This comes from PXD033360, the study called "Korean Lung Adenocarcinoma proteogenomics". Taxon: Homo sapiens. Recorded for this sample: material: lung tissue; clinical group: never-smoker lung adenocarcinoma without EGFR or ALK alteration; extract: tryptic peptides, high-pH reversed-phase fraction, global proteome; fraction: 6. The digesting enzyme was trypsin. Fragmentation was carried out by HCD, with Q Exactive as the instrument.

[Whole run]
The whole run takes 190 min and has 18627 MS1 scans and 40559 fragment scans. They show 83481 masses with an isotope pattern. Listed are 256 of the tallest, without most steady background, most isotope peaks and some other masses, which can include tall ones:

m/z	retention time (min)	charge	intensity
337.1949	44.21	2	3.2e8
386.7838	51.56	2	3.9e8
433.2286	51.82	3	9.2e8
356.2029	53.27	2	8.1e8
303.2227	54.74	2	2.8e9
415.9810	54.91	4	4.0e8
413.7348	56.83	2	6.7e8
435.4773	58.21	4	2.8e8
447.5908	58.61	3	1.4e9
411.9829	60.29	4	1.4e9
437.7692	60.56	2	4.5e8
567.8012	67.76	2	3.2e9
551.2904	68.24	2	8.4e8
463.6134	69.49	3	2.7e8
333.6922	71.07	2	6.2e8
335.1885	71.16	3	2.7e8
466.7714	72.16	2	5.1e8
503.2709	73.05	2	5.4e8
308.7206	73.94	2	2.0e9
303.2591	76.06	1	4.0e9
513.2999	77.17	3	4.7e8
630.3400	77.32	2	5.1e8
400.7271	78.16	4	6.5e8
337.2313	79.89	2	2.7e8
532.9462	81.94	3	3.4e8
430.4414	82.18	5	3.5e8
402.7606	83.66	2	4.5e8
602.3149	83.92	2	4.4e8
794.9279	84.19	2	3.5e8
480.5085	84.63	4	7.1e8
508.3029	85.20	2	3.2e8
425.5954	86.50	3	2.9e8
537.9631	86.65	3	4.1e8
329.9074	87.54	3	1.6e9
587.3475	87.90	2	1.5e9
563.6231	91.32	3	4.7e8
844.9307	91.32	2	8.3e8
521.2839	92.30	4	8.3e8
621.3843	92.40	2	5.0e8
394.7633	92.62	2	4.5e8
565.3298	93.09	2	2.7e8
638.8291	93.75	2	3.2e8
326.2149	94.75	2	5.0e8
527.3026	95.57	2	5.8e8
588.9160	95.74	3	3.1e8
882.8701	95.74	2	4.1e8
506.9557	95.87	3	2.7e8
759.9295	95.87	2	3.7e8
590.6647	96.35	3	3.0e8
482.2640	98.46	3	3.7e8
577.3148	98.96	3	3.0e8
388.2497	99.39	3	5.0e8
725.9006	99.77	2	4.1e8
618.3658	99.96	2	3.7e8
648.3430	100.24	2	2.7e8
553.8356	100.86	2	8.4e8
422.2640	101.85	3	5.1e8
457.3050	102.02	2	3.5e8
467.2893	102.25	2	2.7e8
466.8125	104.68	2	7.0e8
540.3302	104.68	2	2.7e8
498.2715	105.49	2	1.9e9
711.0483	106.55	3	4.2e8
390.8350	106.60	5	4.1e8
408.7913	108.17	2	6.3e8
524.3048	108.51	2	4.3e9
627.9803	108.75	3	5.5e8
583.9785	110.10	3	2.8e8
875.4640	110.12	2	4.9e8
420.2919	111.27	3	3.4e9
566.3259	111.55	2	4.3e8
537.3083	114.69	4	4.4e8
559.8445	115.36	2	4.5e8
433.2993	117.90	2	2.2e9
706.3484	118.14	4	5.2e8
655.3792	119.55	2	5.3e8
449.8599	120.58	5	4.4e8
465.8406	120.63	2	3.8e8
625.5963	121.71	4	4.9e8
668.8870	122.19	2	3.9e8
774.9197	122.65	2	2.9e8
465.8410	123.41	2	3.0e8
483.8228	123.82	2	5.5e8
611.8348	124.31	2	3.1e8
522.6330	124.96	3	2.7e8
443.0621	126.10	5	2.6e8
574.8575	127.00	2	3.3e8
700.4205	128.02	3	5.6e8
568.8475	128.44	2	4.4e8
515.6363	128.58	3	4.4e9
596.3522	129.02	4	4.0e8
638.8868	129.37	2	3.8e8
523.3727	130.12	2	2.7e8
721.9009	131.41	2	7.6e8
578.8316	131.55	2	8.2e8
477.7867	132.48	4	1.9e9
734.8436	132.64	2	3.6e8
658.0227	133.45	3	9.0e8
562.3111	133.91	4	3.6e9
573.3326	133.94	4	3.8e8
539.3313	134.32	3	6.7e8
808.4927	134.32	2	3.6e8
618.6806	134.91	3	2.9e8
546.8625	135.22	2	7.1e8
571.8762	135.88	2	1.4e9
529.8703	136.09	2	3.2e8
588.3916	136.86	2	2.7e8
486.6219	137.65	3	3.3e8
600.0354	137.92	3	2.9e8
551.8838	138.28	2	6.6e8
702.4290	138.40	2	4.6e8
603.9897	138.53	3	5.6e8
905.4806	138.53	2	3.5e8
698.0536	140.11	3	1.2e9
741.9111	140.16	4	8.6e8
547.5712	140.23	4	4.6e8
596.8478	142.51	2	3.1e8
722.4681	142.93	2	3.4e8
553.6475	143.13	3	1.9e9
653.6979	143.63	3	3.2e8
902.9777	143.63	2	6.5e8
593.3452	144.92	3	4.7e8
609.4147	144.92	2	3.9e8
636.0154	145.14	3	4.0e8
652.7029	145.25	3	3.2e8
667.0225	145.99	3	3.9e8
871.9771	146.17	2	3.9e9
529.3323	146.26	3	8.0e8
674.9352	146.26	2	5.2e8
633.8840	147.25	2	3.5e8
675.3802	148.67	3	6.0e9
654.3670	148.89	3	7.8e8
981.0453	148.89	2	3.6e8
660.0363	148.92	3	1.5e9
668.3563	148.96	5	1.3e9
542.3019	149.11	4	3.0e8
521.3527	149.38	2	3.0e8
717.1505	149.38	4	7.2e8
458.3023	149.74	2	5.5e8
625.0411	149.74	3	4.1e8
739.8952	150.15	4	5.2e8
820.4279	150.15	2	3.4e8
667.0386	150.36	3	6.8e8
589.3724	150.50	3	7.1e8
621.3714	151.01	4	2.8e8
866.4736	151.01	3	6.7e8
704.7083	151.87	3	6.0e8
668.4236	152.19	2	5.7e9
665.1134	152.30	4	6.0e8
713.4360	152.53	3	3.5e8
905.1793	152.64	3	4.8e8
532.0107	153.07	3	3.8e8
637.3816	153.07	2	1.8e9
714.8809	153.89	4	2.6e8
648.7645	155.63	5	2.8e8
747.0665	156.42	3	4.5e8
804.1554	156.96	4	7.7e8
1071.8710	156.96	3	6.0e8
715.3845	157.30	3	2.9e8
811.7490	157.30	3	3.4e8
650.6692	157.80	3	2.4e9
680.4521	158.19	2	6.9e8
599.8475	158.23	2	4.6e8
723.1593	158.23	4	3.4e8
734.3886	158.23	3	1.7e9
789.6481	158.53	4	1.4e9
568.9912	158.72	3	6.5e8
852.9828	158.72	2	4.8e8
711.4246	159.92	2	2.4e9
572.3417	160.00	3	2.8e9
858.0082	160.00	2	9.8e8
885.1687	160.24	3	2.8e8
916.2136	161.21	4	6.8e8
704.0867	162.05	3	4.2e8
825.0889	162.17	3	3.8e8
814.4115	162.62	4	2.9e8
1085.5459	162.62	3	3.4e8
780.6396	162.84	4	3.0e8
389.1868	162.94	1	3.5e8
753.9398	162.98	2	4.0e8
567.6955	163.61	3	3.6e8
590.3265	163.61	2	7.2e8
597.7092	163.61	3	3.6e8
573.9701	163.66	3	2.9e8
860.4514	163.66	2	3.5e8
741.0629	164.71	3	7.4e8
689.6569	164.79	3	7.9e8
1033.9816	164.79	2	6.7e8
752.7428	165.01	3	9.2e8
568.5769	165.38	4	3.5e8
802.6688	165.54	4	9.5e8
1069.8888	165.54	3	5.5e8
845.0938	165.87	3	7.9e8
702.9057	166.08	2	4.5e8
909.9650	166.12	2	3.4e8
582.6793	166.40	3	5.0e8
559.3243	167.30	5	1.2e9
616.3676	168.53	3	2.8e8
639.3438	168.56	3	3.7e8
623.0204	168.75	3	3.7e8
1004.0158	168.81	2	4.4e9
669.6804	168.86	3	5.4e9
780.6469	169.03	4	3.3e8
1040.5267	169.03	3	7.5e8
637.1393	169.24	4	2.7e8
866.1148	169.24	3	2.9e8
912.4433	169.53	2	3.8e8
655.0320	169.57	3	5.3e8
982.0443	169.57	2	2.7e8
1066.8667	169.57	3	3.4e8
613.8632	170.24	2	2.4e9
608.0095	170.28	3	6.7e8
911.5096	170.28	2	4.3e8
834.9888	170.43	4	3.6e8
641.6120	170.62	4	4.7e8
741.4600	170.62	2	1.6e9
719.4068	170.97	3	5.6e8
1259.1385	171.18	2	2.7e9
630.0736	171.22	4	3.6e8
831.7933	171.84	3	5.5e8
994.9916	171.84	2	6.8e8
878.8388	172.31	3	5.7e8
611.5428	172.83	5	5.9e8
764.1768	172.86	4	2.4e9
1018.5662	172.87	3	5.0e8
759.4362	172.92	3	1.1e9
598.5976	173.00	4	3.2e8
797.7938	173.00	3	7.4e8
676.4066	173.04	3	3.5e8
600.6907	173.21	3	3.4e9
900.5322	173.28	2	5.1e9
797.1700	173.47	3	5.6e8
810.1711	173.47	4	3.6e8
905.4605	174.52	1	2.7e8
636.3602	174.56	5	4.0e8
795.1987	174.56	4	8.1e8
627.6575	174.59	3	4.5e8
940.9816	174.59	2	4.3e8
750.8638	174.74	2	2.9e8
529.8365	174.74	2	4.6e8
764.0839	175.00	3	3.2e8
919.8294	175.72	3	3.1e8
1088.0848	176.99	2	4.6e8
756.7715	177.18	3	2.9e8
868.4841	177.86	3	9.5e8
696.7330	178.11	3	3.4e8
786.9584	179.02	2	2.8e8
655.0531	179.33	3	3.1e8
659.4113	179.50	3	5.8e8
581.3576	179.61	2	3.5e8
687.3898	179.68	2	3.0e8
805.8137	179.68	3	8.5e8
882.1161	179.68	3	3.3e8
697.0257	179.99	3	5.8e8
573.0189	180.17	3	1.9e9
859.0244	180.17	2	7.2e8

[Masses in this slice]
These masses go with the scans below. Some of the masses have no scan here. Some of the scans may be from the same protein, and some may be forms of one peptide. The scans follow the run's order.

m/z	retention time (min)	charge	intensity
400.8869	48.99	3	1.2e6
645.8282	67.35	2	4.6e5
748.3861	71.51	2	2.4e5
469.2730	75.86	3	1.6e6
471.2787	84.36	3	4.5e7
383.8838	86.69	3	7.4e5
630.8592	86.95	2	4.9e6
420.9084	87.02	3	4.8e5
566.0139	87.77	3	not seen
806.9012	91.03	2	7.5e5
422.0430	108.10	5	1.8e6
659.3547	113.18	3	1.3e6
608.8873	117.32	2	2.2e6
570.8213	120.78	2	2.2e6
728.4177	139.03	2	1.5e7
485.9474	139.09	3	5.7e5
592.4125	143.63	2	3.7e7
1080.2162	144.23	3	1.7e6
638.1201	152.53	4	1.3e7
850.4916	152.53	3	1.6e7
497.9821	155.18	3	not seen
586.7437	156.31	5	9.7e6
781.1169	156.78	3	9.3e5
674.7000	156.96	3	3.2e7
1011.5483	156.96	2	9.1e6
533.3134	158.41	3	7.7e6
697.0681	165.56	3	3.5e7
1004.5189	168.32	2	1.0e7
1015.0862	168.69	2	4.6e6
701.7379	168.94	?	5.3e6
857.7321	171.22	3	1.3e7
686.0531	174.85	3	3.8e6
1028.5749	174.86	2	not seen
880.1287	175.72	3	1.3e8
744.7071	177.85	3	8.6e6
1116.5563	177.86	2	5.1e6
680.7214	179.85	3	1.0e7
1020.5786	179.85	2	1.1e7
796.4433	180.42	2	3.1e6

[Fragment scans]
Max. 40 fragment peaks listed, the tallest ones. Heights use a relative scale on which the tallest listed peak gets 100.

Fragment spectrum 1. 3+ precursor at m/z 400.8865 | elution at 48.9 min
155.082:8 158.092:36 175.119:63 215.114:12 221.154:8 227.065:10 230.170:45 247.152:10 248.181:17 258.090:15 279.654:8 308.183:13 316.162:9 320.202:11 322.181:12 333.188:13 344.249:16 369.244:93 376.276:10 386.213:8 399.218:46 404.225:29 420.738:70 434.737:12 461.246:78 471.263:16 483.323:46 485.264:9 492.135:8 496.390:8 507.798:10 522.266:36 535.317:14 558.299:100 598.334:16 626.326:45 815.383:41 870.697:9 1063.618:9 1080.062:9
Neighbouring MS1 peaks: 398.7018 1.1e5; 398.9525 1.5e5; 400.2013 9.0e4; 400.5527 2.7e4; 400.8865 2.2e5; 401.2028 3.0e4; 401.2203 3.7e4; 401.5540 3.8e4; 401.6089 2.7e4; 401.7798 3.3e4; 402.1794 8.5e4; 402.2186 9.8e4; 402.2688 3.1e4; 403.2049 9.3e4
Ranking:
- [TMT6plex]-RPC[Carbamidomethyl]PGATGR 99%
From: Serine/threonine-protein kinase/endoribonuclease IRE2 (ERN2, Q76MJ5)
Labelled peaks:
175.119 y1+
333.188 y3+
404.225 y4+
461.246 y5+
558.299 y6+
279.654 y6++
815.383 y8+
483.323 b2+
322.181 b3++
399.218 b5++
434.737 b6++
485.264 b7++
158.092 y1-NH3+
215.114 y2-NH3+
316.162 y3-NH3+
386.213 y4-H2O+
626.326 b3-NH3+
155.082 int(PG)
258.090 int(PC[Carbamidomethyl])
230.170 tag ion

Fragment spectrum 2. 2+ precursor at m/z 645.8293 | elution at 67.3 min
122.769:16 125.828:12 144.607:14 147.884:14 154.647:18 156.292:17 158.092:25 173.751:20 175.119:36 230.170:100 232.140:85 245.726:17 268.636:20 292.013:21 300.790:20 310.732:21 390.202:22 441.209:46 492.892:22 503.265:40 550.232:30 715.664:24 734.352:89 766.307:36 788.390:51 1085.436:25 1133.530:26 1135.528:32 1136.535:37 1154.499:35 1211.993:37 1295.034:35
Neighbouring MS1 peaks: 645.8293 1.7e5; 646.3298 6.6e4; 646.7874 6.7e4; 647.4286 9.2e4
Ranking: no confident match

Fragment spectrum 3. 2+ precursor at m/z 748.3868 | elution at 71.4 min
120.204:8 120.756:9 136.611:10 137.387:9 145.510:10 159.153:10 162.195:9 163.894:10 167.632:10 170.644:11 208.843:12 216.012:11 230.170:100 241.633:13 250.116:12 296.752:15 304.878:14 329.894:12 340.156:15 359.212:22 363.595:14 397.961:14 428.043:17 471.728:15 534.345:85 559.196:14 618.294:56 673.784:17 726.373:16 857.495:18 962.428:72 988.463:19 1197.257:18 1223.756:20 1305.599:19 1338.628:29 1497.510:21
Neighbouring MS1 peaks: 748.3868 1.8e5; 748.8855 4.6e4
Ranking:
- [TMT6plex]-EGSDATGDGTK[TMT6plex] 30%
From: Asparagine--tRNA ligase, cytoplasmic (NARS1, O43776), if the peptide is right
Labelled peaks:
534.345 y3+
359.212 b1+
618.294 b4+
962.428 b8+
230.170 tag ion

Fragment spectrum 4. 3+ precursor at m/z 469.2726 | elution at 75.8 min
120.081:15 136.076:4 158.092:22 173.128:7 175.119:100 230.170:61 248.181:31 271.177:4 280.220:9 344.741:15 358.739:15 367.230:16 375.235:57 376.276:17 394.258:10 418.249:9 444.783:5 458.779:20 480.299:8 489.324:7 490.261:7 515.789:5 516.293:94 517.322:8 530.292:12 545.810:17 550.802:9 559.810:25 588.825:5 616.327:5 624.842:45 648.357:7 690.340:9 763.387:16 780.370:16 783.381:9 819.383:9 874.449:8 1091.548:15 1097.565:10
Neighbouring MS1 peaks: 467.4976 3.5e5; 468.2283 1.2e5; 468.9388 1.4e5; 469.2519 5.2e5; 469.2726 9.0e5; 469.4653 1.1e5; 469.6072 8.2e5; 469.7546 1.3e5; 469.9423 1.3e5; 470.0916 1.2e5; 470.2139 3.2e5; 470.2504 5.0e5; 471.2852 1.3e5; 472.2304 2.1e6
Ranking:
- [TMT6plex]-K[TMT6plex]EAEDSLR 99%
From: Asparagine--tRNA ligase, cytoplasmic (NARS1, O43776)
Labelled peaks:
175.119 y1+
375.235 y3+
490.261 y4+
690.340 y6+
819.383 y7+
358.739 b2++
394.258 b3++
458.779 b4++
516.293 b5++
559.810 b6++
158.092 y1-NH3+
271.177 y2-NH3+
550.802 b6-H2O++
230.170 tag ion

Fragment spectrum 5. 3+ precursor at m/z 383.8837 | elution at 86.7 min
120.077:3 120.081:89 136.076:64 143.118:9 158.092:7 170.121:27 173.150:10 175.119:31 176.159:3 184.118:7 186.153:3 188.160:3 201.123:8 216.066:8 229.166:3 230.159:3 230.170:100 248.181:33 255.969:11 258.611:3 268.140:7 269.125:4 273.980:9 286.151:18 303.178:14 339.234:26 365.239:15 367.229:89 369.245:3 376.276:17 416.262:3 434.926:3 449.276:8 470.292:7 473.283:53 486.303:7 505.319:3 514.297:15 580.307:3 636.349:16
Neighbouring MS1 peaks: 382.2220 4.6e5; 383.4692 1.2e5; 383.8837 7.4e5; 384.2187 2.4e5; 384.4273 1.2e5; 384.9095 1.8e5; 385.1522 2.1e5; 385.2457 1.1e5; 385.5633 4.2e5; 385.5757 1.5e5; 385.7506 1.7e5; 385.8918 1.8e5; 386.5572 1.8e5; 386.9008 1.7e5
Ranking:
- [TMT6plex]-HFYGIQR 99%
From: Mitochondrial inner membrane protease subunit 1 (IMMP1L, Q96LU5)
Labelled peaks:
175.119 y1+
303.178 y2+
416.262 y3+
473.283 y4+
636.349 y5+
367.229 b1+
184.118 b1++
514.297 b2+
158.092 y1-NH3+
286.151 y2-NH3+
339.234 a1+
486.303 a2+
120.081 imm. F
136.076 imm. Y
230.170 tag ion

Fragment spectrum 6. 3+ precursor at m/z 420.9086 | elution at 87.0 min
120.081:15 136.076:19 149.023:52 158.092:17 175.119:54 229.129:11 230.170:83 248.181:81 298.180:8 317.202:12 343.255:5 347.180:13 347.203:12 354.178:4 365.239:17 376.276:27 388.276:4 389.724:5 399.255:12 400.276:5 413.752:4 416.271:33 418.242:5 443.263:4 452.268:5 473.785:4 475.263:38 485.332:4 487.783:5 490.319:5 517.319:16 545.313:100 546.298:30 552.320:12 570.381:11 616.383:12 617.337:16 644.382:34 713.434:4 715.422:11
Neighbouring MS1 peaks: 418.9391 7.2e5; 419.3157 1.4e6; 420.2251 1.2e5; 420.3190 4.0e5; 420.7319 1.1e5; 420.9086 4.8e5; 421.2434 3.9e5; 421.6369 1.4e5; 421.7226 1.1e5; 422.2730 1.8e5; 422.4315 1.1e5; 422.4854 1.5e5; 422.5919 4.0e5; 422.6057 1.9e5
Ranking:
- [TMT6plex]-SVEVAAGATAR 99%
From: Growth factor receptor-bound protein 7 (GRB7, Q14451)
Labelled peaks:
175.119 y1+
347.203 y3+
418.242 y4+
475.263 y5+
546.298 y6+
617.337 y7+
317.202 b1+
416.271 b2+
545.313 b3+
644.382 b4+
715.422 b5+
158.092 y1-NH3+
229.129 y2-NH3+
388.276 a2+
517.319 a3+
616.383 a4+
230.170 tag ion

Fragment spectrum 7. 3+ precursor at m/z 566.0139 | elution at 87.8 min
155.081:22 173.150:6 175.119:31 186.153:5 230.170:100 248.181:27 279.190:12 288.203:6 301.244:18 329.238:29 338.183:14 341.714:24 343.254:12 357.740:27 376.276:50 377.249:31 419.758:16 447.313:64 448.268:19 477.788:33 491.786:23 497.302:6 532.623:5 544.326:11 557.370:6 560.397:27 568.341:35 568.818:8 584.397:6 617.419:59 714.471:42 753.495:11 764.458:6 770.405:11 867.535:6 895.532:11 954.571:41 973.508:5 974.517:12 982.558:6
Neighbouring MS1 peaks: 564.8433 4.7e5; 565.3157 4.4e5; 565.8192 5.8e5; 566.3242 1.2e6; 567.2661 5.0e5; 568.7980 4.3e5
Ranking:
- [TMT6plex]-RAGAPVGGSPGLAK[TMT6plex] 99%
From: Helicase SRCAP (SRCAP, Q6ZRS2)
Labelled peaks:
376.276 y1+
447.313 y2+
560.397 y3+
617.419 y4+
714.471 y5+
357.740 y5++
341.714 b5++
419.758 b7++
895.532 b8+
448.268 b8++
982.558 b9+
491.786 b9++
568.818 b11++
497.302 b3-NH3+
568.341 b4-NH3+
764.458 b6-NH3+
867.535 a8+
954.571 a9+
155.081 int(PG)
230.170 tag ion

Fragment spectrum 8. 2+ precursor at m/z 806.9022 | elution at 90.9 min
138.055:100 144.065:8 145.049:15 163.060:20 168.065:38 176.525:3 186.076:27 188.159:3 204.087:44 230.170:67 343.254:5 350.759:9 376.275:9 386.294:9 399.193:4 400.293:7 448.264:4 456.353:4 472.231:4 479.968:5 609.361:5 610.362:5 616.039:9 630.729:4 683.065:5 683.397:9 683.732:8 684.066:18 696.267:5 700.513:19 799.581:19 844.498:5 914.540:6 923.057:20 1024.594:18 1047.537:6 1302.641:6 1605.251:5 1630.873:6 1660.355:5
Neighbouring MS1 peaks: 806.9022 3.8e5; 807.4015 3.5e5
Ranking: unidentified

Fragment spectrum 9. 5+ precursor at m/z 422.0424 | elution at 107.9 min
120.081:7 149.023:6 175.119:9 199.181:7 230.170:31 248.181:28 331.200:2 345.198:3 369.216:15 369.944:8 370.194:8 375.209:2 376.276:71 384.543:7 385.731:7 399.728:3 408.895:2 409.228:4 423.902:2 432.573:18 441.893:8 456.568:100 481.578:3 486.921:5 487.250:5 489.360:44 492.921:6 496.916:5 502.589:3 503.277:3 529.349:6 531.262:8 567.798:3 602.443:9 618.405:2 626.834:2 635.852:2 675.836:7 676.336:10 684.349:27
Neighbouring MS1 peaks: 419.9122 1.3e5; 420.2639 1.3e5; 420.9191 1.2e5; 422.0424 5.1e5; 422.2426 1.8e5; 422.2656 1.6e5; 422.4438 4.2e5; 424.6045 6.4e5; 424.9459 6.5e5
Ranking:
- [TMT6plex]-RGFFREETDHLIK[TMT6plex] 90%
From: Myotubularin-related protein 12 (MTMR12, Q9C0I1)
Labelled peaks:
376.276 y1+
489.360 y2+
602.443 y3+
369.216 b4++
384.543 b7+++
626.834 b8++
684.349 b9++
456.568 b9+++
503.277 b6-NH3++
567.798 b7-NH3++
675.836 b9-NH3++
120.081 imm. F
230.170 tag ion
676.336 b9-NH3++ 13C

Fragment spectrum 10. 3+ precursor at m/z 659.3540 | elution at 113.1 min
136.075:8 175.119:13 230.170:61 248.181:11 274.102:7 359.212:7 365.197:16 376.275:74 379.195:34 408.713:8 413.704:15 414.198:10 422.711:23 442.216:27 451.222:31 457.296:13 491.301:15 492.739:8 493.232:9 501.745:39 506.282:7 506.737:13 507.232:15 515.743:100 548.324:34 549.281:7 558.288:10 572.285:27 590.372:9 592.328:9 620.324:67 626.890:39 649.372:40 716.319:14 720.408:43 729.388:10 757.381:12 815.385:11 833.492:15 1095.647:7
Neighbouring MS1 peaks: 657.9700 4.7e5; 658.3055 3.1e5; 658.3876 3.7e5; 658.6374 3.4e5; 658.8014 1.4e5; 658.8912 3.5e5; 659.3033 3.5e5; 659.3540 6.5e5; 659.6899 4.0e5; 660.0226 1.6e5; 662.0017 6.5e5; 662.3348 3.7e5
Ranking:
- [TMT6plex]-EFNHSGELLATGDK[TMT6plex] 99%
From: Serine/threonine-protein phosphatase 2A 55 kDa regulatory subunit B alpha isoform (PPP2R2A, P63151)
Labelled peaks:
376.275 y1+
491.301 y2+
548.324 y3+
649.372 y4+
720.408 y5+
833.492 y6+
359.212 b1+
506.282 b2+
620.324 b3+
757.381 b4+
379.195 b4++
422.711 b5++
451.222 b6++
515.743 b7++
572.285 b8++
413.704 b5-H2O++
414.198 b5-NH3++
442.216 b6-H2O++
506.737 b7-H2O++
507.232 b7-NH3++
592.328 a3+
729.388 a4+
274.102 int(SGE)
230.170 tag ion

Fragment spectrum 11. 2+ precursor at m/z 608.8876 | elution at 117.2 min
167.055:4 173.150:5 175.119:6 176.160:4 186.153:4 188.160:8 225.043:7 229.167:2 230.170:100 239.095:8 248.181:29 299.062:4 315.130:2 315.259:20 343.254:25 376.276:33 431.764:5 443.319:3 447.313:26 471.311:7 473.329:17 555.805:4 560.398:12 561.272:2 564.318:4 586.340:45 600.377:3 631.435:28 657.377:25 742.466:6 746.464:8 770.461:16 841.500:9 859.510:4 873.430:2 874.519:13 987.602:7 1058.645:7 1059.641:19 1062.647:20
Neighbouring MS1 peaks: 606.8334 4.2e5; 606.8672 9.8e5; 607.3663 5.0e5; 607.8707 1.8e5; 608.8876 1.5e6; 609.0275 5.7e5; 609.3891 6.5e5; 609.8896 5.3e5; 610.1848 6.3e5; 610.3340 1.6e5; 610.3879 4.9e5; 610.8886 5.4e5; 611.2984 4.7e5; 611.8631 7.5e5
Ranking:
- [TMT6plex]-LQDAIAK[TMT6plex] 99%
From: Cytospin-A (SPECC1L, Q69YQ0)
Labelled peaks:
376.276 y1+
447.313 y2+
560.398 y3+
631.435 y4+
746.464 y5+
874.519 y6+
343.254 b1+
471.311 b2+
586.340 b3+
657.377 b4+
770.461 b5+
841.500 b6+
315.259 a1+
443.319 a2+
742.466 a5+
600.377 precursor-NH3++
315.130 int(QDA)
230.170 tag ion

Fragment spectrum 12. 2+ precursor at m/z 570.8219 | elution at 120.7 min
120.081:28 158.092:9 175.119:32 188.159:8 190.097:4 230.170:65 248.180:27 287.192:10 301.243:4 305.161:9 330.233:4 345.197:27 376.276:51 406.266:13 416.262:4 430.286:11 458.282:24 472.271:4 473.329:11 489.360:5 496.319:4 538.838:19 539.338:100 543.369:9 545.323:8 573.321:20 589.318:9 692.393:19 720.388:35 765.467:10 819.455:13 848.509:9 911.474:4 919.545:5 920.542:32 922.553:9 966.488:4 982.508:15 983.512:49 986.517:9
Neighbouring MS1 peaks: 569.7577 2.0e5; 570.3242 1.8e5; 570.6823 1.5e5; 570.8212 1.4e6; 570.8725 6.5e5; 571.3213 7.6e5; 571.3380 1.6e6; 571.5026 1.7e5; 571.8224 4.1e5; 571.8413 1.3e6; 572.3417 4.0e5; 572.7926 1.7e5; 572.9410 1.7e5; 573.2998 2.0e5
Ranking:
- [TMT6plex]-GAGGTFVFR 99%
From: Serine/threonine-protein kinase/endoribonuclease IRE2 (ERN2, Q76MJ5)
Labelled peaks:
175.119 y1+
287.192 b1+
472.271 b4+
573.321 b5+
720.388 b6+
819.455 b7+
158.092 y1-NH3+
305.161 y2-NH3+
330.233 a2+
545.323 a5+
692.393 a6+
120.081 imm. F
230.170 tag ion

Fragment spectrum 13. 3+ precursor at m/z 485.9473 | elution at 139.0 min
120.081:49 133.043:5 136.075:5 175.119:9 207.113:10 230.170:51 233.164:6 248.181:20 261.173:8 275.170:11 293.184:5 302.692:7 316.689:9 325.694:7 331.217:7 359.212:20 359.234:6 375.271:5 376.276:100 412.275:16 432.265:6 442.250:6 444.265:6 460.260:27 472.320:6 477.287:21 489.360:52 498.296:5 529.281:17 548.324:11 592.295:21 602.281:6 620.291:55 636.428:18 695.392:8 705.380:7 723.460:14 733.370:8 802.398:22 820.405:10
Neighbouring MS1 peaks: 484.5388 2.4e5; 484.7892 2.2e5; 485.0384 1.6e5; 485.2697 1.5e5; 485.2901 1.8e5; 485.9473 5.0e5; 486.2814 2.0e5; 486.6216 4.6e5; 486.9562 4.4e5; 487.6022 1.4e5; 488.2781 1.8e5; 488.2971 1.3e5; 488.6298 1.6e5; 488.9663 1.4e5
Ranking:
- [TMT6plex]-ETC[Carbamidomethyl]ISFIK[TMT6plex] 99%
From: Tetraspanin-8 (TSPAN8, P19075)
Labelled peaks:
376.276 y1+
489.360 y2+
636.428 y3+
723.460 y4+
359.212 b1+
460.260 b2+
620.291 b3+
733.370 b4+
820.405 b5+
442.250 b2-H2O+
602.281 b3-H2O+
802.398 b5-H2O+
331.217 a1+
432.265 a2+
592.295 a3+
705.380 a4+
120.081 imm. F
133.043 imm. C(cam)
230.170 tag ion

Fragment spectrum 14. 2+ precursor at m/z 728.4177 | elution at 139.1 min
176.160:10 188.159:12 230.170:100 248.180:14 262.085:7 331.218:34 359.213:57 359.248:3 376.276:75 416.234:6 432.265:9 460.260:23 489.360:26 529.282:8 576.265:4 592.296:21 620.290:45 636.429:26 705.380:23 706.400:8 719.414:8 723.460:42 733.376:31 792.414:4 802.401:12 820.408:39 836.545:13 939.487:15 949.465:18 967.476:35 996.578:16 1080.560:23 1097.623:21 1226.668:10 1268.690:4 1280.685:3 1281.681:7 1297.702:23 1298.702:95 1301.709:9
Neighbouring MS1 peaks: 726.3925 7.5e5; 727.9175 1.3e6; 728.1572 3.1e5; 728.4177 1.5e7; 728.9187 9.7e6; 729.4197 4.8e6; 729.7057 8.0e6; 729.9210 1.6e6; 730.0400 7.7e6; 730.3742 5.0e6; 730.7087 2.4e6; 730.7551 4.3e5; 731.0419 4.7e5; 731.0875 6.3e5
The same neutral mass as scan 13, at another charge and at about the same time. Shared peaks include that scan's b2+, b3+, b4+, b5+, y1+, y2+, y3+ and y4+.
Ranking:
- [TMT6plex]-ETC[Carbamidomethyl]ISFIK[TMT6plex] 99%
From: Tetraspanin-8 (TSPAN8, P19075)
Labelled peaks:
376.276 y1+
489.360 y2+
636.429 y3+
723.460 y4+
836.545 y5+
996.578 y6+
1097.623 y7+
359.213 b1+
460.260 b2+
620.290 b3+
733.376 b4+
820.408 b5+
967.476 b6+
1080.560 b7+
359.248 y1-NH3+
802.401 b5-H2O+
949.465 b6-H2O+
331.218 a1+
432.265 a2+
592.296 a3+
705.380 a4+
792.414 a5+
939.487 a6+
719.414 precursor-H2O++
262.085 int(TC[Carbamidomethyl])
230.170 tag ion

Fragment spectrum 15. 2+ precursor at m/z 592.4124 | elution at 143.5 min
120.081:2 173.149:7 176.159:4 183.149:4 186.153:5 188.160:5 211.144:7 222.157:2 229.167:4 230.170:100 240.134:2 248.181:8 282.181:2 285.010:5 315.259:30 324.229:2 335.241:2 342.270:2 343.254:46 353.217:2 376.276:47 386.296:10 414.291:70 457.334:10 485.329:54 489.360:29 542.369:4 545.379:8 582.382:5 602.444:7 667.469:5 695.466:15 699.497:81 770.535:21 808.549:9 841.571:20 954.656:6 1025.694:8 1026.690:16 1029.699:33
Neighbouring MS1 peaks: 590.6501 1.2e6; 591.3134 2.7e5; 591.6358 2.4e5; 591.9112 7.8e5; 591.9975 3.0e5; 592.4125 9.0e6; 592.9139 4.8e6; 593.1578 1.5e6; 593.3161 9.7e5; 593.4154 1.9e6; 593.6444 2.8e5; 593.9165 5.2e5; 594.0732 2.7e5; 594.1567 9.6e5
Ranking:
- [TMT6plex]-LAAPLLK[TMT6plex] 99%
From: Delta-1-pyrroline-5-carboxylate synthase (ALDH18A1, P54886)
Labelled peaks:
376.276 y1+
489.360 y2+
602.444 y3+
699.497 y4+
770.535 y5+
841.571 y6+
343.254 b1+
414.291 b2+
485.329 b3+
582.382 b4+
695.466 b5+
808.549 b6+
315.259 a1+
386.296 a2+
457.334 a3+
667.469 a5+
183.149 int(PL-CO)
211.144 int(PL)
240.134 int(AAP)
282.181 int(APL)
324.229 int(PLL)
353.217 int(AAPL)
230.170 tag ion

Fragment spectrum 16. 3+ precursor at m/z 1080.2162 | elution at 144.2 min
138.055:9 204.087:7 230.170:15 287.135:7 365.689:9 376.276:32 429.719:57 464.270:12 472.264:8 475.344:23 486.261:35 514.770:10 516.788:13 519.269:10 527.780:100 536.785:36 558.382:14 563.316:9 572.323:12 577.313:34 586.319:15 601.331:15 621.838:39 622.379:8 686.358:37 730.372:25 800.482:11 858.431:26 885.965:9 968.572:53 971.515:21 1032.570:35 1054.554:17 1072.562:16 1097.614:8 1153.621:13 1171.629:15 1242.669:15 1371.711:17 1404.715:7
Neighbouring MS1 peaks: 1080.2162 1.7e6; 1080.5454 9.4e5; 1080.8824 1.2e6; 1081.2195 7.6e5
Ranking:
- [TMT6plex]-AYHEQLTVAEITNAC[Carbamidomethyl]FEPANQM[Oxidation]VK[TMT6plex] 99%
From: Tubulin alpha-1C chain (TUBA1C, Q9BQE3)
Labelled peaks:
376.276 y1+
475.344 y2+
622.379 y3+
1032.570 y7+
516.788 y7++
464.270 b2+
601.331 b3+
730.372 b4+
365.689 b4++
858.431 b5+
429.719 b5++
971.515 b6+
486.261 b6++
1072.562 b7+
536.785 b7++
1171.629 b8+
586.319 b8++
1242.669 b9+
621.838 b9++
1371.711 b10+
686.358 b10++
885.965 b14++
558.382 y3-CH4SO+
800.482 y5-CH4SO+
968.572 y7-CH4SO+
1097.614 y8-CH4SO+
1404.715 y10-CH4SO+
1054.554 b7-H2O+
527.780 b7-H2O++
1153.621 b8-H2O+
577.313 b8-H2O++
287.135 int(TNA)
230.170 tag ion

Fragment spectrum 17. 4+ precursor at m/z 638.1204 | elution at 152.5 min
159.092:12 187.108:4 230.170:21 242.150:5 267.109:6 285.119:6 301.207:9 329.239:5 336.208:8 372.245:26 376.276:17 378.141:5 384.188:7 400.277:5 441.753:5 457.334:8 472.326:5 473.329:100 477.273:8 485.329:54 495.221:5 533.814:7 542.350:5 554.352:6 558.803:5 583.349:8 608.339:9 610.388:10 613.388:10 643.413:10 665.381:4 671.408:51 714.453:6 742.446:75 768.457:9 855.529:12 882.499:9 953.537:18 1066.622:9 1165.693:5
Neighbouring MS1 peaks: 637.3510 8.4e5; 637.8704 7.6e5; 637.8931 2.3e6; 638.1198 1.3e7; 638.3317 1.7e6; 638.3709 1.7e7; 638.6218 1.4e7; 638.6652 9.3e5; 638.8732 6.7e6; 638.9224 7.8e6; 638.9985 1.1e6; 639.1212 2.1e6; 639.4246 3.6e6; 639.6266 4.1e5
Ranking:
- [TMT6plex]-AALWALQGGTSVVIANGTHPK[TMT6plex] 99%
From: Delta-1-pyrroline-5-carboxylate synthase (ALDH18A1, P54886)
Labelled peaks:
376.276 y1+
473.329 y2+
610.388 y3+
768.457 y5+
882.499 y6+
441.753 y6++
953.537 y7+
477.273 y7++
1066.622 y8+
533.814 y8++
1165.693 y9+
583.349 y9++
301.207 b1+
372.245 b2+
485.329 b3+
671.408 b4+
742.446 b5+
855.529 b6+
457.334 a3+
643.413 a4+
714.453 a5+
187.108 int(SV)
242.150 int(LQ)
159.092 imm. W
230.170 tag ion

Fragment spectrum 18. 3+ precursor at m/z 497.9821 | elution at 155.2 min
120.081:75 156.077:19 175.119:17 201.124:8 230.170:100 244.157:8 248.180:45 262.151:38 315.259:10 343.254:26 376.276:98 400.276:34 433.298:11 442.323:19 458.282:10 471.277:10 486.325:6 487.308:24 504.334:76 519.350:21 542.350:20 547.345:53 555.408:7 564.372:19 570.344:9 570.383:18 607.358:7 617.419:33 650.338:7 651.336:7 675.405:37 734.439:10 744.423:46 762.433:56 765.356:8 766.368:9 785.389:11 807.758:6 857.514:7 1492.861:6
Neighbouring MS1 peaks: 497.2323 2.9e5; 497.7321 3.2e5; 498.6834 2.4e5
Ranking:
- [TMT6plex]-IGFQSLIQK[TMT6plex] 99%
From: Myotubularin-related protein 12 (MTMR12, Q9C0I1)
Labelled peaks:
376.276 y1+
504.334 y2+
617.419 y3+
343.254 b1+
400.276 b2+
547.345 b3+
675.405 b4+
762.433 b5+
486.325 y2-H2O+
487.308 y2-NH3+
244.157 y2-NH3++
744.423 b5-H2O+
857.514 b6-H2O+
315.259 a1+
519.350 a3+
734.439 a5+
201.124 int(SL)
120.081 imm. F
230.170 tag ion

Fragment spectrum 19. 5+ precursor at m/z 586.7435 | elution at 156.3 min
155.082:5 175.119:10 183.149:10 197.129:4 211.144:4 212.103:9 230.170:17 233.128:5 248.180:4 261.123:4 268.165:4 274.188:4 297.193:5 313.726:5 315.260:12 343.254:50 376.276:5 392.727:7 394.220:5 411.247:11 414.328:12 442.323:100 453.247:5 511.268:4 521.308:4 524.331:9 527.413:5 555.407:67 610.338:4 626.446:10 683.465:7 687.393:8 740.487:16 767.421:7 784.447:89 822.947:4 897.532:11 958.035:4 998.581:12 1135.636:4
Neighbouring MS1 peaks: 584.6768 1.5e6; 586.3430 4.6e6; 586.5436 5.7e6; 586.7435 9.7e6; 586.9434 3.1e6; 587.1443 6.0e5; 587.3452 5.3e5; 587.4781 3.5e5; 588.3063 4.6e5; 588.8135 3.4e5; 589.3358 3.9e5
Ranking:
- [TMT6plex]-LVLAGGPLGLM[Oxidation]QAVLDHTIPYLHVR picked at isotope +1 75%
- [TMT6plex]-LVLAGGP[Oxidation]LGLMQAVLDHTIPYLHVR picked at isotope +1 10%
The fragments leave the site open.
From: Isovaleryl-CoA dehydrogenase, mitochondrial (IVD, P26440)
Labelled peaks for the leading candidate:
175.119 y1+
274.188 y2+
411.247 y3+
524.331 y4+
687.393 y5+
784.447 y6+
392.727 y6++
897.532 y7+
998.581 y8+
1135.636 y9+
343.254 b1+
442.323 b2+
555.407 b3+
626.446 b4+
683.465 b5+
740.487 b6+
394.220 y3-NH3+
822.947 y14-NH3++
315.260 a1+
414.328 a2+
527.413 a3+
155.082 int(GP)
183.149 int(PL-CO)
211.144 int(PL)
212.103 int(GGP)
233.128 int(PY-CO)
261.123 int(PY)
268.165 int(GPL)
511.268 int(PYLH)
610.338 int(PYLHV)
230.170 tag ion

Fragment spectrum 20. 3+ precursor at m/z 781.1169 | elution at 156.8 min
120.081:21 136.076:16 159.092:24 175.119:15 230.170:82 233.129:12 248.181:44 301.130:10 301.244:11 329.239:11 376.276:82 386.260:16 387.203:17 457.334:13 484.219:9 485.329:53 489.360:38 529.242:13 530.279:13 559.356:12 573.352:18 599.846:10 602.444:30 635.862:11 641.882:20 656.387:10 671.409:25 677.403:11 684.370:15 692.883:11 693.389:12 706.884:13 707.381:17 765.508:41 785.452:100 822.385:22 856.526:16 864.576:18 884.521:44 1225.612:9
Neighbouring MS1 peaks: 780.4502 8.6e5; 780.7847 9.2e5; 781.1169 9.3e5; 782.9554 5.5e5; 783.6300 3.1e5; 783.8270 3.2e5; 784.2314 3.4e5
Ranking:
- [TMT6plex]-VGVWNVPYM[Oxidation]ANVYLIK[TMT6plex] picked at isotope +1 80%
- [TMT6plex]-VGVWNVP[Oxidation]YMANVYLIK[TMT6plex] picked at isotope +1 10%
The fragments leave the site open.
From: Procollagen-lysine,2-oxoglutarate 5-dioxygenase 2 (PLOD2, O00469)
Labelled peaks for the leading candidate:
376.276 y1+
489.360 y2+
602.444 y3+
765.508 y4+
864.576 y5+
329.239 b1+
386.260 b2+
485.329 b3+
671.409 b4+
785.452 b5+
884.521 b6+
301.244 a1+
457.334 a3+
856.526 a6+
301.130 int(WN)
136.076 imm. Y
159.092 imm. W
230.170 tag ion

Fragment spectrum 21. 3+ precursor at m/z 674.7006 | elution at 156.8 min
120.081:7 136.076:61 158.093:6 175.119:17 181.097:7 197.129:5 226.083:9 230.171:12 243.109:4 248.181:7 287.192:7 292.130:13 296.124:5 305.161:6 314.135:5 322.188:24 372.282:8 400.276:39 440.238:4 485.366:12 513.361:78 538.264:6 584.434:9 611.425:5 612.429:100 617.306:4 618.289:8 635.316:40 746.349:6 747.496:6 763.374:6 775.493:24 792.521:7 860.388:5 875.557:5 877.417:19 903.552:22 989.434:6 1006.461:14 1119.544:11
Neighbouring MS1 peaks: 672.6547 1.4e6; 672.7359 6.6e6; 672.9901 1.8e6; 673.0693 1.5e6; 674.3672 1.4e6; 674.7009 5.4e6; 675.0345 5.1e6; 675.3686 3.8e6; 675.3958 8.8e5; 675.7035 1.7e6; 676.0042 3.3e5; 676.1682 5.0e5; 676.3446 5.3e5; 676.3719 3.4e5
Ranking:
- [TMT6plex]-GLIVYQLENQPSEFR 99%
From: mRNA export factor RAE1 (RAE1, P78406)
Labelled peaks:
175.119 y1+
322.188 y2+
538.264 y4+
635.316 y5+
763.374 y6+
877.417 y7+
1006.461 y8+
1119.544 y9+
287.192 b1+
400.276 b2+
513.361 b3+
612.429 b4+
775.493 b5+
903.552 b6+
158.093 y1-NH3+
305.161 y2-NH3+
617.306 y5-H2O+
618.289 y5-NH3+
746.349 y6-NH3+
860.388 y7-NH3+
989.434 y8-NH3+
372.282 a2+
485.366 a3+
584.434 a4+
747.496 a5+
875.557 a6+
243.109 int(NQ)
292.130 int(YQ)
296.124 int(PSE-H2O)
314.135 int(PSE)
120.081 imm. F
136.076 imm. Y
230.171 tag ion

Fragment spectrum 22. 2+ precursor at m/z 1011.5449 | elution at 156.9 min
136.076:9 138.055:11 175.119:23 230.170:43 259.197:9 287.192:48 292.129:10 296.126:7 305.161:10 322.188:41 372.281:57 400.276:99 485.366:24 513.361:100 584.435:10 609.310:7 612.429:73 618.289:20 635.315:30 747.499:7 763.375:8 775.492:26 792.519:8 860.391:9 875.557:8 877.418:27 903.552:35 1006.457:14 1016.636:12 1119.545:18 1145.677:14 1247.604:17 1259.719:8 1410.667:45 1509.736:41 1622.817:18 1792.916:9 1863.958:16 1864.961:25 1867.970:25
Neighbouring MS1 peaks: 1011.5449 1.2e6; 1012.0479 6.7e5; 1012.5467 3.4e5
The same neutral mass as scan 21, in a different charge state and at about the same time. The peaks in common include that scan's b6+, y1+, y2+, y5+, y6+, y7+, y8+ and y9+.
Ranking:
- [TMT6plex]-GLIVYQLENQPSEFR 99%
From: mRNA export factor RAE1 (RAE1, P78406)
Labelled peaks:
175.119 y1+
322.188 y2+
635.315 y5+
763.375 y6+
877.418 y7+
1006.457 y8+
1119.545 y9+
1247.604 y10+
1410.667 y11+
1509.736 y12+
1622.817 y13+
287.192 b1+
400.276 b2+
513.361 b3+
612.429 b4+
775.492 b5+
903.552 b6+
1016.636 b7+
1145.677 b8+
1259.719 b9+
305.161 y2-NH3+
618.289 y5-NH3+
860.391 y7-NH3+
259.197 a1+
372.281 a2+
485.366 a3+
584.435 a4+
747.499 a5+
875.557 a6+
292.129 int(YQ)
136.076 imm. Y
230.170 tag ion

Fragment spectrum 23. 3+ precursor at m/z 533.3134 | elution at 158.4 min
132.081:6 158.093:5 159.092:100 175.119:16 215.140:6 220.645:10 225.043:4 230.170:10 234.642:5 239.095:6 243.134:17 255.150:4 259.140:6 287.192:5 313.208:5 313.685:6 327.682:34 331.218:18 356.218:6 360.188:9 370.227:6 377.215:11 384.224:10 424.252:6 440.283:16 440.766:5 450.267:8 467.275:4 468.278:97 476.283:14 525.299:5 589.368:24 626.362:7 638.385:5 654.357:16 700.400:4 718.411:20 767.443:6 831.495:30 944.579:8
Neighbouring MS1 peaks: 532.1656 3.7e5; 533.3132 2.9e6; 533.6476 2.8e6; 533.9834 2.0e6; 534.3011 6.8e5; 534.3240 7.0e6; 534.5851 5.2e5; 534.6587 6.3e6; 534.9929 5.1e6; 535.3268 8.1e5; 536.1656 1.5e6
Ranking:
- [TMT6plex]-THWLLELVTTR 99%
From: Alpha-L-iduronidase (IDUA, P35475)
Labelled peaks:
175.119 y1+
377.215 y3+
476.283 y4+
589.368 y5+
718.411 y6+
831.495 y7+
944.579 y8+
331.218 b1+
468.278 b2+
234.642 b2++
654.357 b3+
327.682 b3++
767.443 b4+
384.224 b4++
440.766 b5++
158.093 y1-NH3+
259.140 y2-NH3+
360.188 y3-NH3+
700.400 y6-H2O+
450.267 b2-H2O+
440.283 a2+
626.362 a3+
215.140 int(LE-CO)
243.134 int(LE)
356.218 int(LLE)
159.092 imm. W
230.170 tag ion

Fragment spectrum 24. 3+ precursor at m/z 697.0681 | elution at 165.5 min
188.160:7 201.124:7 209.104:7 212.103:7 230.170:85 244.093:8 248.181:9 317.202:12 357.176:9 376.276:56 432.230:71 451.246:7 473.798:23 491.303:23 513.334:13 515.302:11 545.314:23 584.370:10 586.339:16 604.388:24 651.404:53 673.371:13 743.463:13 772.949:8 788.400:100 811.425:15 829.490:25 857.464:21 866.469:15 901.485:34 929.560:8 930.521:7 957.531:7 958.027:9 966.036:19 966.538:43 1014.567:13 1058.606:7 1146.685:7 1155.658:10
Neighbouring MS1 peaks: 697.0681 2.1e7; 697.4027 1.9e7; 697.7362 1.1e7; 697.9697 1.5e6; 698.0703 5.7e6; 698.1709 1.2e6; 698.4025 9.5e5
Ranking:
- [TMT6plex]-SDIQDLLESVRLDK[TMT6plex] 99%
From: Cytospin-A (SPECC1L, Q69YQ0)
Labelled peaks:
376.276 y1+
491.303 y2+
604.388 y3+
473.798 y6++
651.404 y9++
772.949 y11++
829.490 y12++
317.202 b1+
432.230 b2+
545.314 b3+
673.371 b4+
788.400 b5+
901.485 b6+
1014.567 b7+
857.464 b13++
743.463 y4-NH3+
929.560 y6-NH3+
1058.606 y7-NH3+
244.093 int(QD)
357.176 int(DIQ)
230.170 tag ion

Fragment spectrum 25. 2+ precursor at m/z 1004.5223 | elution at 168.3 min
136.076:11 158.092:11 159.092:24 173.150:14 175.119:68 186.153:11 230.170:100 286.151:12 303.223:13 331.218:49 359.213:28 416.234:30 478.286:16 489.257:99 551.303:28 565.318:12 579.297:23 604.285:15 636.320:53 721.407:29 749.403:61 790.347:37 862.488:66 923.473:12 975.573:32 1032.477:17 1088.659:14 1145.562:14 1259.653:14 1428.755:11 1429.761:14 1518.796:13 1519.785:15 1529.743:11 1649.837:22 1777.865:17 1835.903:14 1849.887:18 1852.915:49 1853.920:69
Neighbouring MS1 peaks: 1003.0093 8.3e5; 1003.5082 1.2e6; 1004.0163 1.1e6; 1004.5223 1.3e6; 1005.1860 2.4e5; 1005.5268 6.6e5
Ranking:
- [TMT6plex]-EGYGLLILEGEDWQR picked at isotope +1 99%
From: 1,25-dihydroxyvitamin D(3) 24-hydroxylase, mitochondrial (CYP24A1, Q07973)
Labelled peaks:
175.119 y1+
489.257 y3+
604.285 y4+
790.347 y6+
1032.477 y8+
1145.562 y9+
1428.755 y12+
359.213 b1+
416.234 b2+
579.297 b3+
636.320 b4+
749.403 b5+
862.488 b6+
975.573 b7+
1088.659 b8+
1518.796 b12+
158.092 y1-NH3+
286.151 y2-NH3+
331.218 a1+
551.303 a3+
721.407 a5+
136.076 imm. Y
159.092 imm. W
230.170 tag ion
1429.761 y12+ 13C

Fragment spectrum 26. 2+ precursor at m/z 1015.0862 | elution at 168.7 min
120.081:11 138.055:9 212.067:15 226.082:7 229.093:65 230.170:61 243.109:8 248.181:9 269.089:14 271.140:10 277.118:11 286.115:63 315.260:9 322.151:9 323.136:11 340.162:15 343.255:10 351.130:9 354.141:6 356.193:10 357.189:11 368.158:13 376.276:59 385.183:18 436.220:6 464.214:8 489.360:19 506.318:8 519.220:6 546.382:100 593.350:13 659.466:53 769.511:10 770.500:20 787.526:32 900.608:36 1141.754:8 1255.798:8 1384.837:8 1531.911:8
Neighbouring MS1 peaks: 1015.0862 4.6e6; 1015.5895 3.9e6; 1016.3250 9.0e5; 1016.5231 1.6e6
Ranking:
- NNGVLFENQLLQIGLK[TMT6plex] 99%
From: AP-2 complex subunit alpha-2 (AP2A2, O94973)
Labelled peaks:
376.276 y1+
489.360 y2+
546.382 y3+
659.466 y4+
787.526 y5+
900.608 y6+
1141.754 y8+
1255.798 y9+
1384.837 y10+
1531.911 y11+
229.093 b2+
286.115 b3+
385.183 b4+
770.500 y5-NH3+
212.067 b2-NH3+
269.089 b3-NH3+
368.158 b4-NH3+
357.189 a4+
243.109 int(NQ)
271.140 int(NGV)
277.118 int(FE)
356.193 int(NQL)
519.220 int(FENQ)
120.081 imm. F
230.170 tag ion

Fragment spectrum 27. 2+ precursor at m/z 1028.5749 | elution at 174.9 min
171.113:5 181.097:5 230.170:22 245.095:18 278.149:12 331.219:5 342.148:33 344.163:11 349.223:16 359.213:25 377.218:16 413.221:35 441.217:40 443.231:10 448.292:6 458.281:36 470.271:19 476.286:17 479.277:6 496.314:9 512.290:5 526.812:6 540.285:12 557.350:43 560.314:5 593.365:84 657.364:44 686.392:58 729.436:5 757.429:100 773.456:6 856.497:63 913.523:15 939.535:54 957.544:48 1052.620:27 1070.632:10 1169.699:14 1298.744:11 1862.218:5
Ranking:
- [TMT6plex]-EVVEAVTIVETPPM[Oxidation]VVV 85%
- [TMT6plex]-EVVEAVTIVETPP[Oxidation]MVVV 10%
The fragments leave the site open.
From: Large ribosomal subunit protein uL3 (RPL3, P39023)
Labelled peaks for the leading candidate:
560.314 y5+
657.364 y6+
359.213 b1+
458.281 b2+
557.350 b3+
686.392 b4+
757.429 b5+
856.497 b6+
957.544 b7+
1070.632 b8+
1169.699 b9+
1298.744 b10+
496.314 y5-CH4SO+
593.365 y6-CH4SO+
939.535 b7-H2O+
1052.620 b8-H2O+
331.219 a1+
729.436 a5+
171.113 int(AV)
245.095 int(PM[Oxidation])
342.148 int(PPM[Oxidation])
344.163 int(PM[Oxidation]V)
441.217 int(PPM[Oxidation]V)
443.231 int(PM[Oxidation]VV)
540.285 int(PPM[Oxidation]VV)
230.170 tag ion

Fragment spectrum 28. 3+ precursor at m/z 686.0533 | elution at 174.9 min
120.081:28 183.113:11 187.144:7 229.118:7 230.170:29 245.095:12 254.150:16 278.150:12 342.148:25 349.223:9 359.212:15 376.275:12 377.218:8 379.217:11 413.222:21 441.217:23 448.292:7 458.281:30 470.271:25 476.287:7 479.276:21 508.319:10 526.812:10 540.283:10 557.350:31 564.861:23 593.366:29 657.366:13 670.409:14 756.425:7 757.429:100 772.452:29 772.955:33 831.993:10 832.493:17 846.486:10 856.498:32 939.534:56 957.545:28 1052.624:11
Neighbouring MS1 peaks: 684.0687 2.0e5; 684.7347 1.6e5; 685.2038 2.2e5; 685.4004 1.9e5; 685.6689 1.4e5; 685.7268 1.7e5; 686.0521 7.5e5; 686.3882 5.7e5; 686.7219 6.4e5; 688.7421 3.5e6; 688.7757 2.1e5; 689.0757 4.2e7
Same neutral mass as scan 27, in a different charge state and at about the same time. Shared peaks include scan 27's b1+, b2+, b3+, b5+, b6+, b7+ and y6+.
Ranking:
- [TMT6plex]-EVVEAVTIVETPPM[Oxidation]VVV 70%
- [TMT6plex]-EVVEAVTIVETPP[Oxidation]MVVV 10%
- [TMT6plex]-EVVEAVTIVETP[Oxidation]PMVVV 10%
The fragments leave the site open.
From: Large ribosomal subunit protein uL3 (RPL3, P39023)
Labelled peaks for the leading candidate:
657.366 y6+
359.212 b1+
458.281 b2+
557.350 b3+
757.429 b5+
856.498 b6+
957.545 b7+
593.366 y6-CH4SO+
939.534 b7-H2O+
1052.624 b8-H2O+
342.148 int(PPM[Oxidation])
441.217 int(PPM[Oxidation]V)
540.283 int(PPM[Oxidation]VV)
230.170 tag ion

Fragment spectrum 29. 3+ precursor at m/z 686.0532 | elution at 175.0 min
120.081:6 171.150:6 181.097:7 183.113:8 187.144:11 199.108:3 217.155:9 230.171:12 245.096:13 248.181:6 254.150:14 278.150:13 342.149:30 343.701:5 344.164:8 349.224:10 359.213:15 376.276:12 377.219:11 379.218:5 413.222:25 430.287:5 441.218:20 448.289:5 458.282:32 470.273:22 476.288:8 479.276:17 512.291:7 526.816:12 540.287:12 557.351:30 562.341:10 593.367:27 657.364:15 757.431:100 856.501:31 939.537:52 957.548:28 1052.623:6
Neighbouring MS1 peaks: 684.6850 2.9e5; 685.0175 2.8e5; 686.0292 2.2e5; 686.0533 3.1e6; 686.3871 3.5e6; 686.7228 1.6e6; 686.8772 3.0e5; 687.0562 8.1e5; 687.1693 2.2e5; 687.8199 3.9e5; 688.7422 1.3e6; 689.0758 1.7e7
The same neutral mass as scan 27, at another charge and at about the same time. Shared peaks include that scan's b1+, b2+, b3+, b5+, b6+, b7+ and y6+.
Ranking:
- [TMT6plex]-EVVEAVTIVETPPM[Oxidation]VVV 70%
- [TMT6plex]-EVVEAVTIVETPP[Oxidation]MVVV 15%
- [TMT6plex]-EVVEAVTIVETP[Oxidation]PMVVV 15%
The fragments leave the site open.
From: Large ribosomal subunit protein uL3 (RPL3, P39023)
Labelled peaks for the leading candidate:
217.155 y2+
657.364 y6+
359.213 b1+
458.282 b2+
557.351 b3+
757.431 b5+
856.501 b6+
957.548 b7+
593.367 y6-CH4SO+
939.537 b7-H2O+
1052.623 b8-H2O+
430.287 a2+
181.097 int(TP-H2O)
199.108 int(TP)
245.096 int(PM[Oxidation])
342.149 int(PPM[Oxidation])
344.164 int(PM[Oxidation]V)
441.218 int(PPM[Oxidation]V)
540.287 int(PPM[Oxidation]VV)
230.171 tag ion

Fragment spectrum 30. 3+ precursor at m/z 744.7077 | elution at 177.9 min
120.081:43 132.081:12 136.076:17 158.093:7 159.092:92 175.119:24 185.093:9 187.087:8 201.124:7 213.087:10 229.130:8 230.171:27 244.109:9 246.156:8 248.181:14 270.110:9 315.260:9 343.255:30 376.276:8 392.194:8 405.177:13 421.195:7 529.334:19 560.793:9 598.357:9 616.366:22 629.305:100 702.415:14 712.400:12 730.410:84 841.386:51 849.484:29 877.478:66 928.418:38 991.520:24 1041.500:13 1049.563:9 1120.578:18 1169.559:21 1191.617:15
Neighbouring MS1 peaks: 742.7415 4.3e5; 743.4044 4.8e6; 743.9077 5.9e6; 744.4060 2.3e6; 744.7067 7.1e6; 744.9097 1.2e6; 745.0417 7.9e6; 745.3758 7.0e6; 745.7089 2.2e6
Ranking:
- [TMT6plex]-LWSNFWGALSPDGYYAR 99%
From: Procollagen-lysine,2-oxoglutarate 5-dioxygenase 2 (PLOD2, O00469)
Labelled peaks:
175.119 y1+
246.156 y2+
629.305 y5+
841.386 y7+
421.195 y7++
928.418 y8+
1041.500 y9+
1169.559 y11+
343.255 b1+
529.334 b2+
616.366 b3+
730.410 b4+
877.478 b5+
1120.578 b7+
1191.617 b8+
158.093 y1-NH3+
229.130 y2-NH3+
392.194 y3-NH3+
598.357 b3-H2O+
712.400 b4-H2O+
315.260 a1+
702.415 a4+
849.484 a5+
185.093 int(SP)
201.124 int(LS)
213.087 int(PD)
244.109 int(WG)
270.110 int(PDG)
120.081 imm. F
136.076 imm. Y
159.092 imm. W
230.171 tag ion

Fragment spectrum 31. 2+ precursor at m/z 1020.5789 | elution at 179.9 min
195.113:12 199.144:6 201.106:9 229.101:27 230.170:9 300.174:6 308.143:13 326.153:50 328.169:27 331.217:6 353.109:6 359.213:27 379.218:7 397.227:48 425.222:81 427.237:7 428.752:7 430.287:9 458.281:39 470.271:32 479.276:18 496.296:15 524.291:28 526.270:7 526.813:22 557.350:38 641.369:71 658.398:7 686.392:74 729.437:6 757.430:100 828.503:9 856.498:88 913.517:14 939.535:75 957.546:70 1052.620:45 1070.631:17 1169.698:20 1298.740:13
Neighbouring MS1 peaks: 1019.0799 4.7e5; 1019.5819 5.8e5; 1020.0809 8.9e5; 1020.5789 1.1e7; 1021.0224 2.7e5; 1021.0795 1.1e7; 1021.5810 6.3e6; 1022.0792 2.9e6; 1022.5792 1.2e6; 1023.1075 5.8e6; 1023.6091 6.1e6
Compared with scan 27, this peptide measures about 15.99 Da lighter. Shared peaks include that scan's b3+, b4+, b5+, b6+, b7+, b8+, b9+ and b10+. Moved by the same mass: scan 27's y6+ to 641.369.
Ranking:
- [TMT6plex]-EVVEAVTIVETPPMVVV 99%
From: Large ribosomal subunit protein uL3 (RPL3, P39023)
Labelled peaks:
641.369 y6+
359.213 b1+
458.281 b2+
557.350 b3+
686.392 b4+
757.430 b5+
856.498 b6+
957.546 b7+
1070.631 b8+
1169.698 b9+
1298.740 b10+
199.144 y2-H2O+
939.535 b7-H2O+
1052.620 b8-H2O+
331.217 a1+
430.287 a2+
658.398 a4+
729.437 a5+
828.503 a6+
195.113 int(PP)
201.106 int(PM-CO)
229.101 int(PM)
326.153 int(PPM)
328.169 int(PMV)
425.222 int(PPMV)
427.237 int(PMVV)
524.291 int(PPMVV)
230.170 tag ion

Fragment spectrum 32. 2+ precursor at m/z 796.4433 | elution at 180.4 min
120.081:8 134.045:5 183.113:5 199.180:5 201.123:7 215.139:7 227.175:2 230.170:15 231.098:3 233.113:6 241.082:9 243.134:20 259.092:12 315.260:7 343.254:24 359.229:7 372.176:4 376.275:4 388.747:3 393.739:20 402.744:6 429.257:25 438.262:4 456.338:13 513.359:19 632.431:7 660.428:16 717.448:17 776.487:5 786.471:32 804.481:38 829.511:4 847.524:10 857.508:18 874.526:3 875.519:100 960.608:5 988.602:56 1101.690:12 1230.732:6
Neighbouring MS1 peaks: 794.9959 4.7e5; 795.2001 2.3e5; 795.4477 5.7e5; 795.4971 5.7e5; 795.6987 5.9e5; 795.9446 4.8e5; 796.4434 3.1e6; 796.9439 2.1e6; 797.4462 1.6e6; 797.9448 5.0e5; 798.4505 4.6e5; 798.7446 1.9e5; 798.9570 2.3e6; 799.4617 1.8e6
Ranking:
- [TMT6plex]-IIGFGSALLEEVD 99%
From: AP-2 complex subunit alpha-2 (AP2A2, O94973)
Labelled peaks:
134.045 y1+
233.113 y2+
343.254 b1+
456.338 b2+
513.359 b3+
660.428 b4+
717.448 b5+
804.481 b6+
875.519 b7+
988.602 b8+
1101.690 b9+
1230.732 b10+
786.471 b6-H2O+
857.508 b7-H2O+
315.260 a1+
632.431 a4+
776.487 a6+
847.524 a7+
960.608 a8+
199.180 int(LL-CO)
215.139 int(LE-CO)
227.175 int(LL)
231.098 int(EE-CO)
241.082 int(EE-H2O)
243.134 int(LE)
259.092 int(EE)
372.176 int(LEE)
120.081 imm. F
230.170 tag ion

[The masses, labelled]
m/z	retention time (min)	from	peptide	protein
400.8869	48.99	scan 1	[TMT6plex]-RPC[Carbamidomethyl]PGATGR	ERN2
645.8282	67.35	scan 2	no label	-
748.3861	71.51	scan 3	[TMT6plex]-EGSDATGDGTK[TMT6plex] (only a guess)	NARS1, if the peptide is right
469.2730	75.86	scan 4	[TMT6plex]-K[TMT6plex]EAEDSLR	NARS1
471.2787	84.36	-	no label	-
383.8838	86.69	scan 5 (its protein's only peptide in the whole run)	[TMT6plex]-HFYGIQR	IMMP1L (rests on one peptide)
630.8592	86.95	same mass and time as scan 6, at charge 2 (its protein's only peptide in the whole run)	[TMT6plex]-SVEVAAGATAR	GRB7 (rests on one peptide)
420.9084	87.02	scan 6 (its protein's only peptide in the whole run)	[TMT6plex]-SVEVAAGATAR	GRB7 (rests on one peptide)
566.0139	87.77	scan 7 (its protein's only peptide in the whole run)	[TMT6plex]-RAGAPVGGSPGLAK[TMT6plex]	SRCAP (rests on one peptide)
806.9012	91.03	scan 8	no label	-
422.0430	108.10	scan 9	[TMT6plex]-RGFFREETDHLIK[TMT6plex]	MTMR12
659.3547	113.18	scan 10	[TMT6plex]-EFNHSGELLATGDK[TMT6plex]	PPP2R2A
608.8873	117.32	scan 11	[TMT6plex]-LQDAIAK[TMT6plex]	SPECC1L
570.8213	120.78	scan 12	[TMT6plex]-GAGGTFVFR	ERN2
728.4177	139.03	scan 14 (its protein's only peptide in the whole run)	[TMT6plex]-ETC[Carbamidomethyl]ISFIK[TMT6plex]	TSPAN8 (rests on one peptide)
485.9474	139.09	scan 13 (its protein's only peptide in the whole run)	[TMT6plex]-ETC[Carbamidomethyl]ISFIK[TMT6plex]	TSPAN8 (rests on one peptide)
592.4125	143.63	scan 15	[TMT6plex]-LAAPLLK[TMT6plex]	ALDH18A1
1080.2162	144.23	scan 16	[TMT6plex]-AYHEQLTVAEITNAC[Carbamidomethyl]FEPANQM[Oxidation]VK[TMT6plex]	TUBA1C
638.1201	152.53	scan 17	[TMT6plex]-AALWALQGGTSVVIANGTHPK[TMT6plex]	ALDH18A1
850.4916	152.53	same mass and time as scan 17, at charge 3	[TMT6plex]-AALWALQGGTSVVIANGTHPK[TMT6plex]	ALDH18A1
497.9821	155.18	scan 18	[TMT6plex]-IGFQSLIQK[TMT6plex]	MTMR12
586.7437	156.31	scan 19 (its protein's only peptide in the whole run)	[TMT6plex]-LVLAGGPLGLM[Oxidation]QAVLDHTIPYLHVR picked at isotope +1 (site uncertain)	IVD (rests on one peptide)
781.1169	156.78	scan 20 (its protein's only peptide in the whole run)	[TMT6plex]-VGVWNVPYM[Oxidation]ANVYLIK[TMT6plex] picked at isotope +1 (site uncertain)	PLOD2 (rests on one peptide)
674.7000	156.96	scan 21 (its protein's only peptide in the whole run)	[TMT6plex]-GLIVYQLENQPSEFR	RAE1 (rests on one peptide)
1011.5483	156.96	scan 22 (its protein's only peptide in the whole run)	[TMT6plex]-GLIVYQLENQPSEFR	RAE1 (rests on one peptide)
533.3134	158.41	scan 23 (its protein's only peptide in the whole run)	[TMT6plex]-THWLLELVTTR	IDUA (rests on one peptide)
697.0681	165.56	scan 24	[TMT6plex]-SDIQDLLESVRLDK[TMT6plex]	SPECC1L
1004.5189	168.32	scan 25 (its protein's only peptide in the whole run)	[TMT6plex]-EGYGLLILEGEDWQR picked at isotope +1	CYP24A1 (rests on one peptide)
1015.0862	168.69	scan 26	NNGVLFENQLLQIGLK[TMT6plex]	AP2A2
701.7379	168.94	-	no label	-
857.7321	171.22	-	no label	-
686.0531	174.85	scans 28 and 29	[TMT6plex]-EVVEAVTIVETPPM[Oxidation]VVV (site uncertain)	RPL3
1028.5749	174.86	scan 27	[TMT6plex]-EVVEAVTIVETPPM[Oxidation]VVV (site uncertain)	RPL3
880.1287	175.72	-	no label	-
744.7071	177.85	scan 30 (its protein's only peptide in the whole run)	[TMT6plex]-LWSNFWGALSPDGYYAR	PLOD2 (rests on one peptide)
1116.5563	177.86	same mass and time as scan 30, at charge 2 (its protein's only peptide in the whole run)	[TMT6plex]-LWSNFWGALSPDGYYAR	PLOD2 (rests on one peptide)
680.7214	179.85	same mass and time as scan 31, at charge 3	[TMT6plex]-EVVEAVTIVETPPMVVV	RPL3
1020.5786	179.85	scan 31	[TMT6plex]-EVVEAVTIVETPPMVVV	RPL3
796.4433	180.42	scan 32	[TMT6plex]-IIGFGSALLEEVD	AP2A2

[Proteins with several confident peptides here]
- Scans 1 and 12: 2 peptides of Serine/threonine-protein kinase/endoribonuclease IRE2 (ERN2, Q76MJ5). These scans cover residues 529-537 and 918-926 of its 926 residues.
- Scans 9 and 18: 2 peptides of Myotubularin-related protein 12 (MTMR12, Q9C0I1). These scans cover residues 417-425 and 576-588 of its 747 residues.
- Scans 11 and 24: 2 peptides of Cytospin-A (SPECC1L, Q69YQ0). These scans cover residues 603-616 and 640-646 of its 1117 residues.
- Scans 15 and 17: 2 peptides of Delta-1-pyrroline-5-carboxylate synthase (ALDH18A1, P54886). These scans cover residues 314-334 and 418-424 of its 795 residues.
- Scans 20 and 30: 2 peptides of Procollagen-lysine,2-oxoglutarate 5-dioxygenase 2 (PLOD2, O00469). These scans cover residues 424-440 and 453-468 of its 737 residues.
- Scans 26 and 32: 2 peptides of AP-2 complex subunit alpha-2 (AP2A2, O94973). These scans cover residues 713-728 and 870-882 of its 939 residues.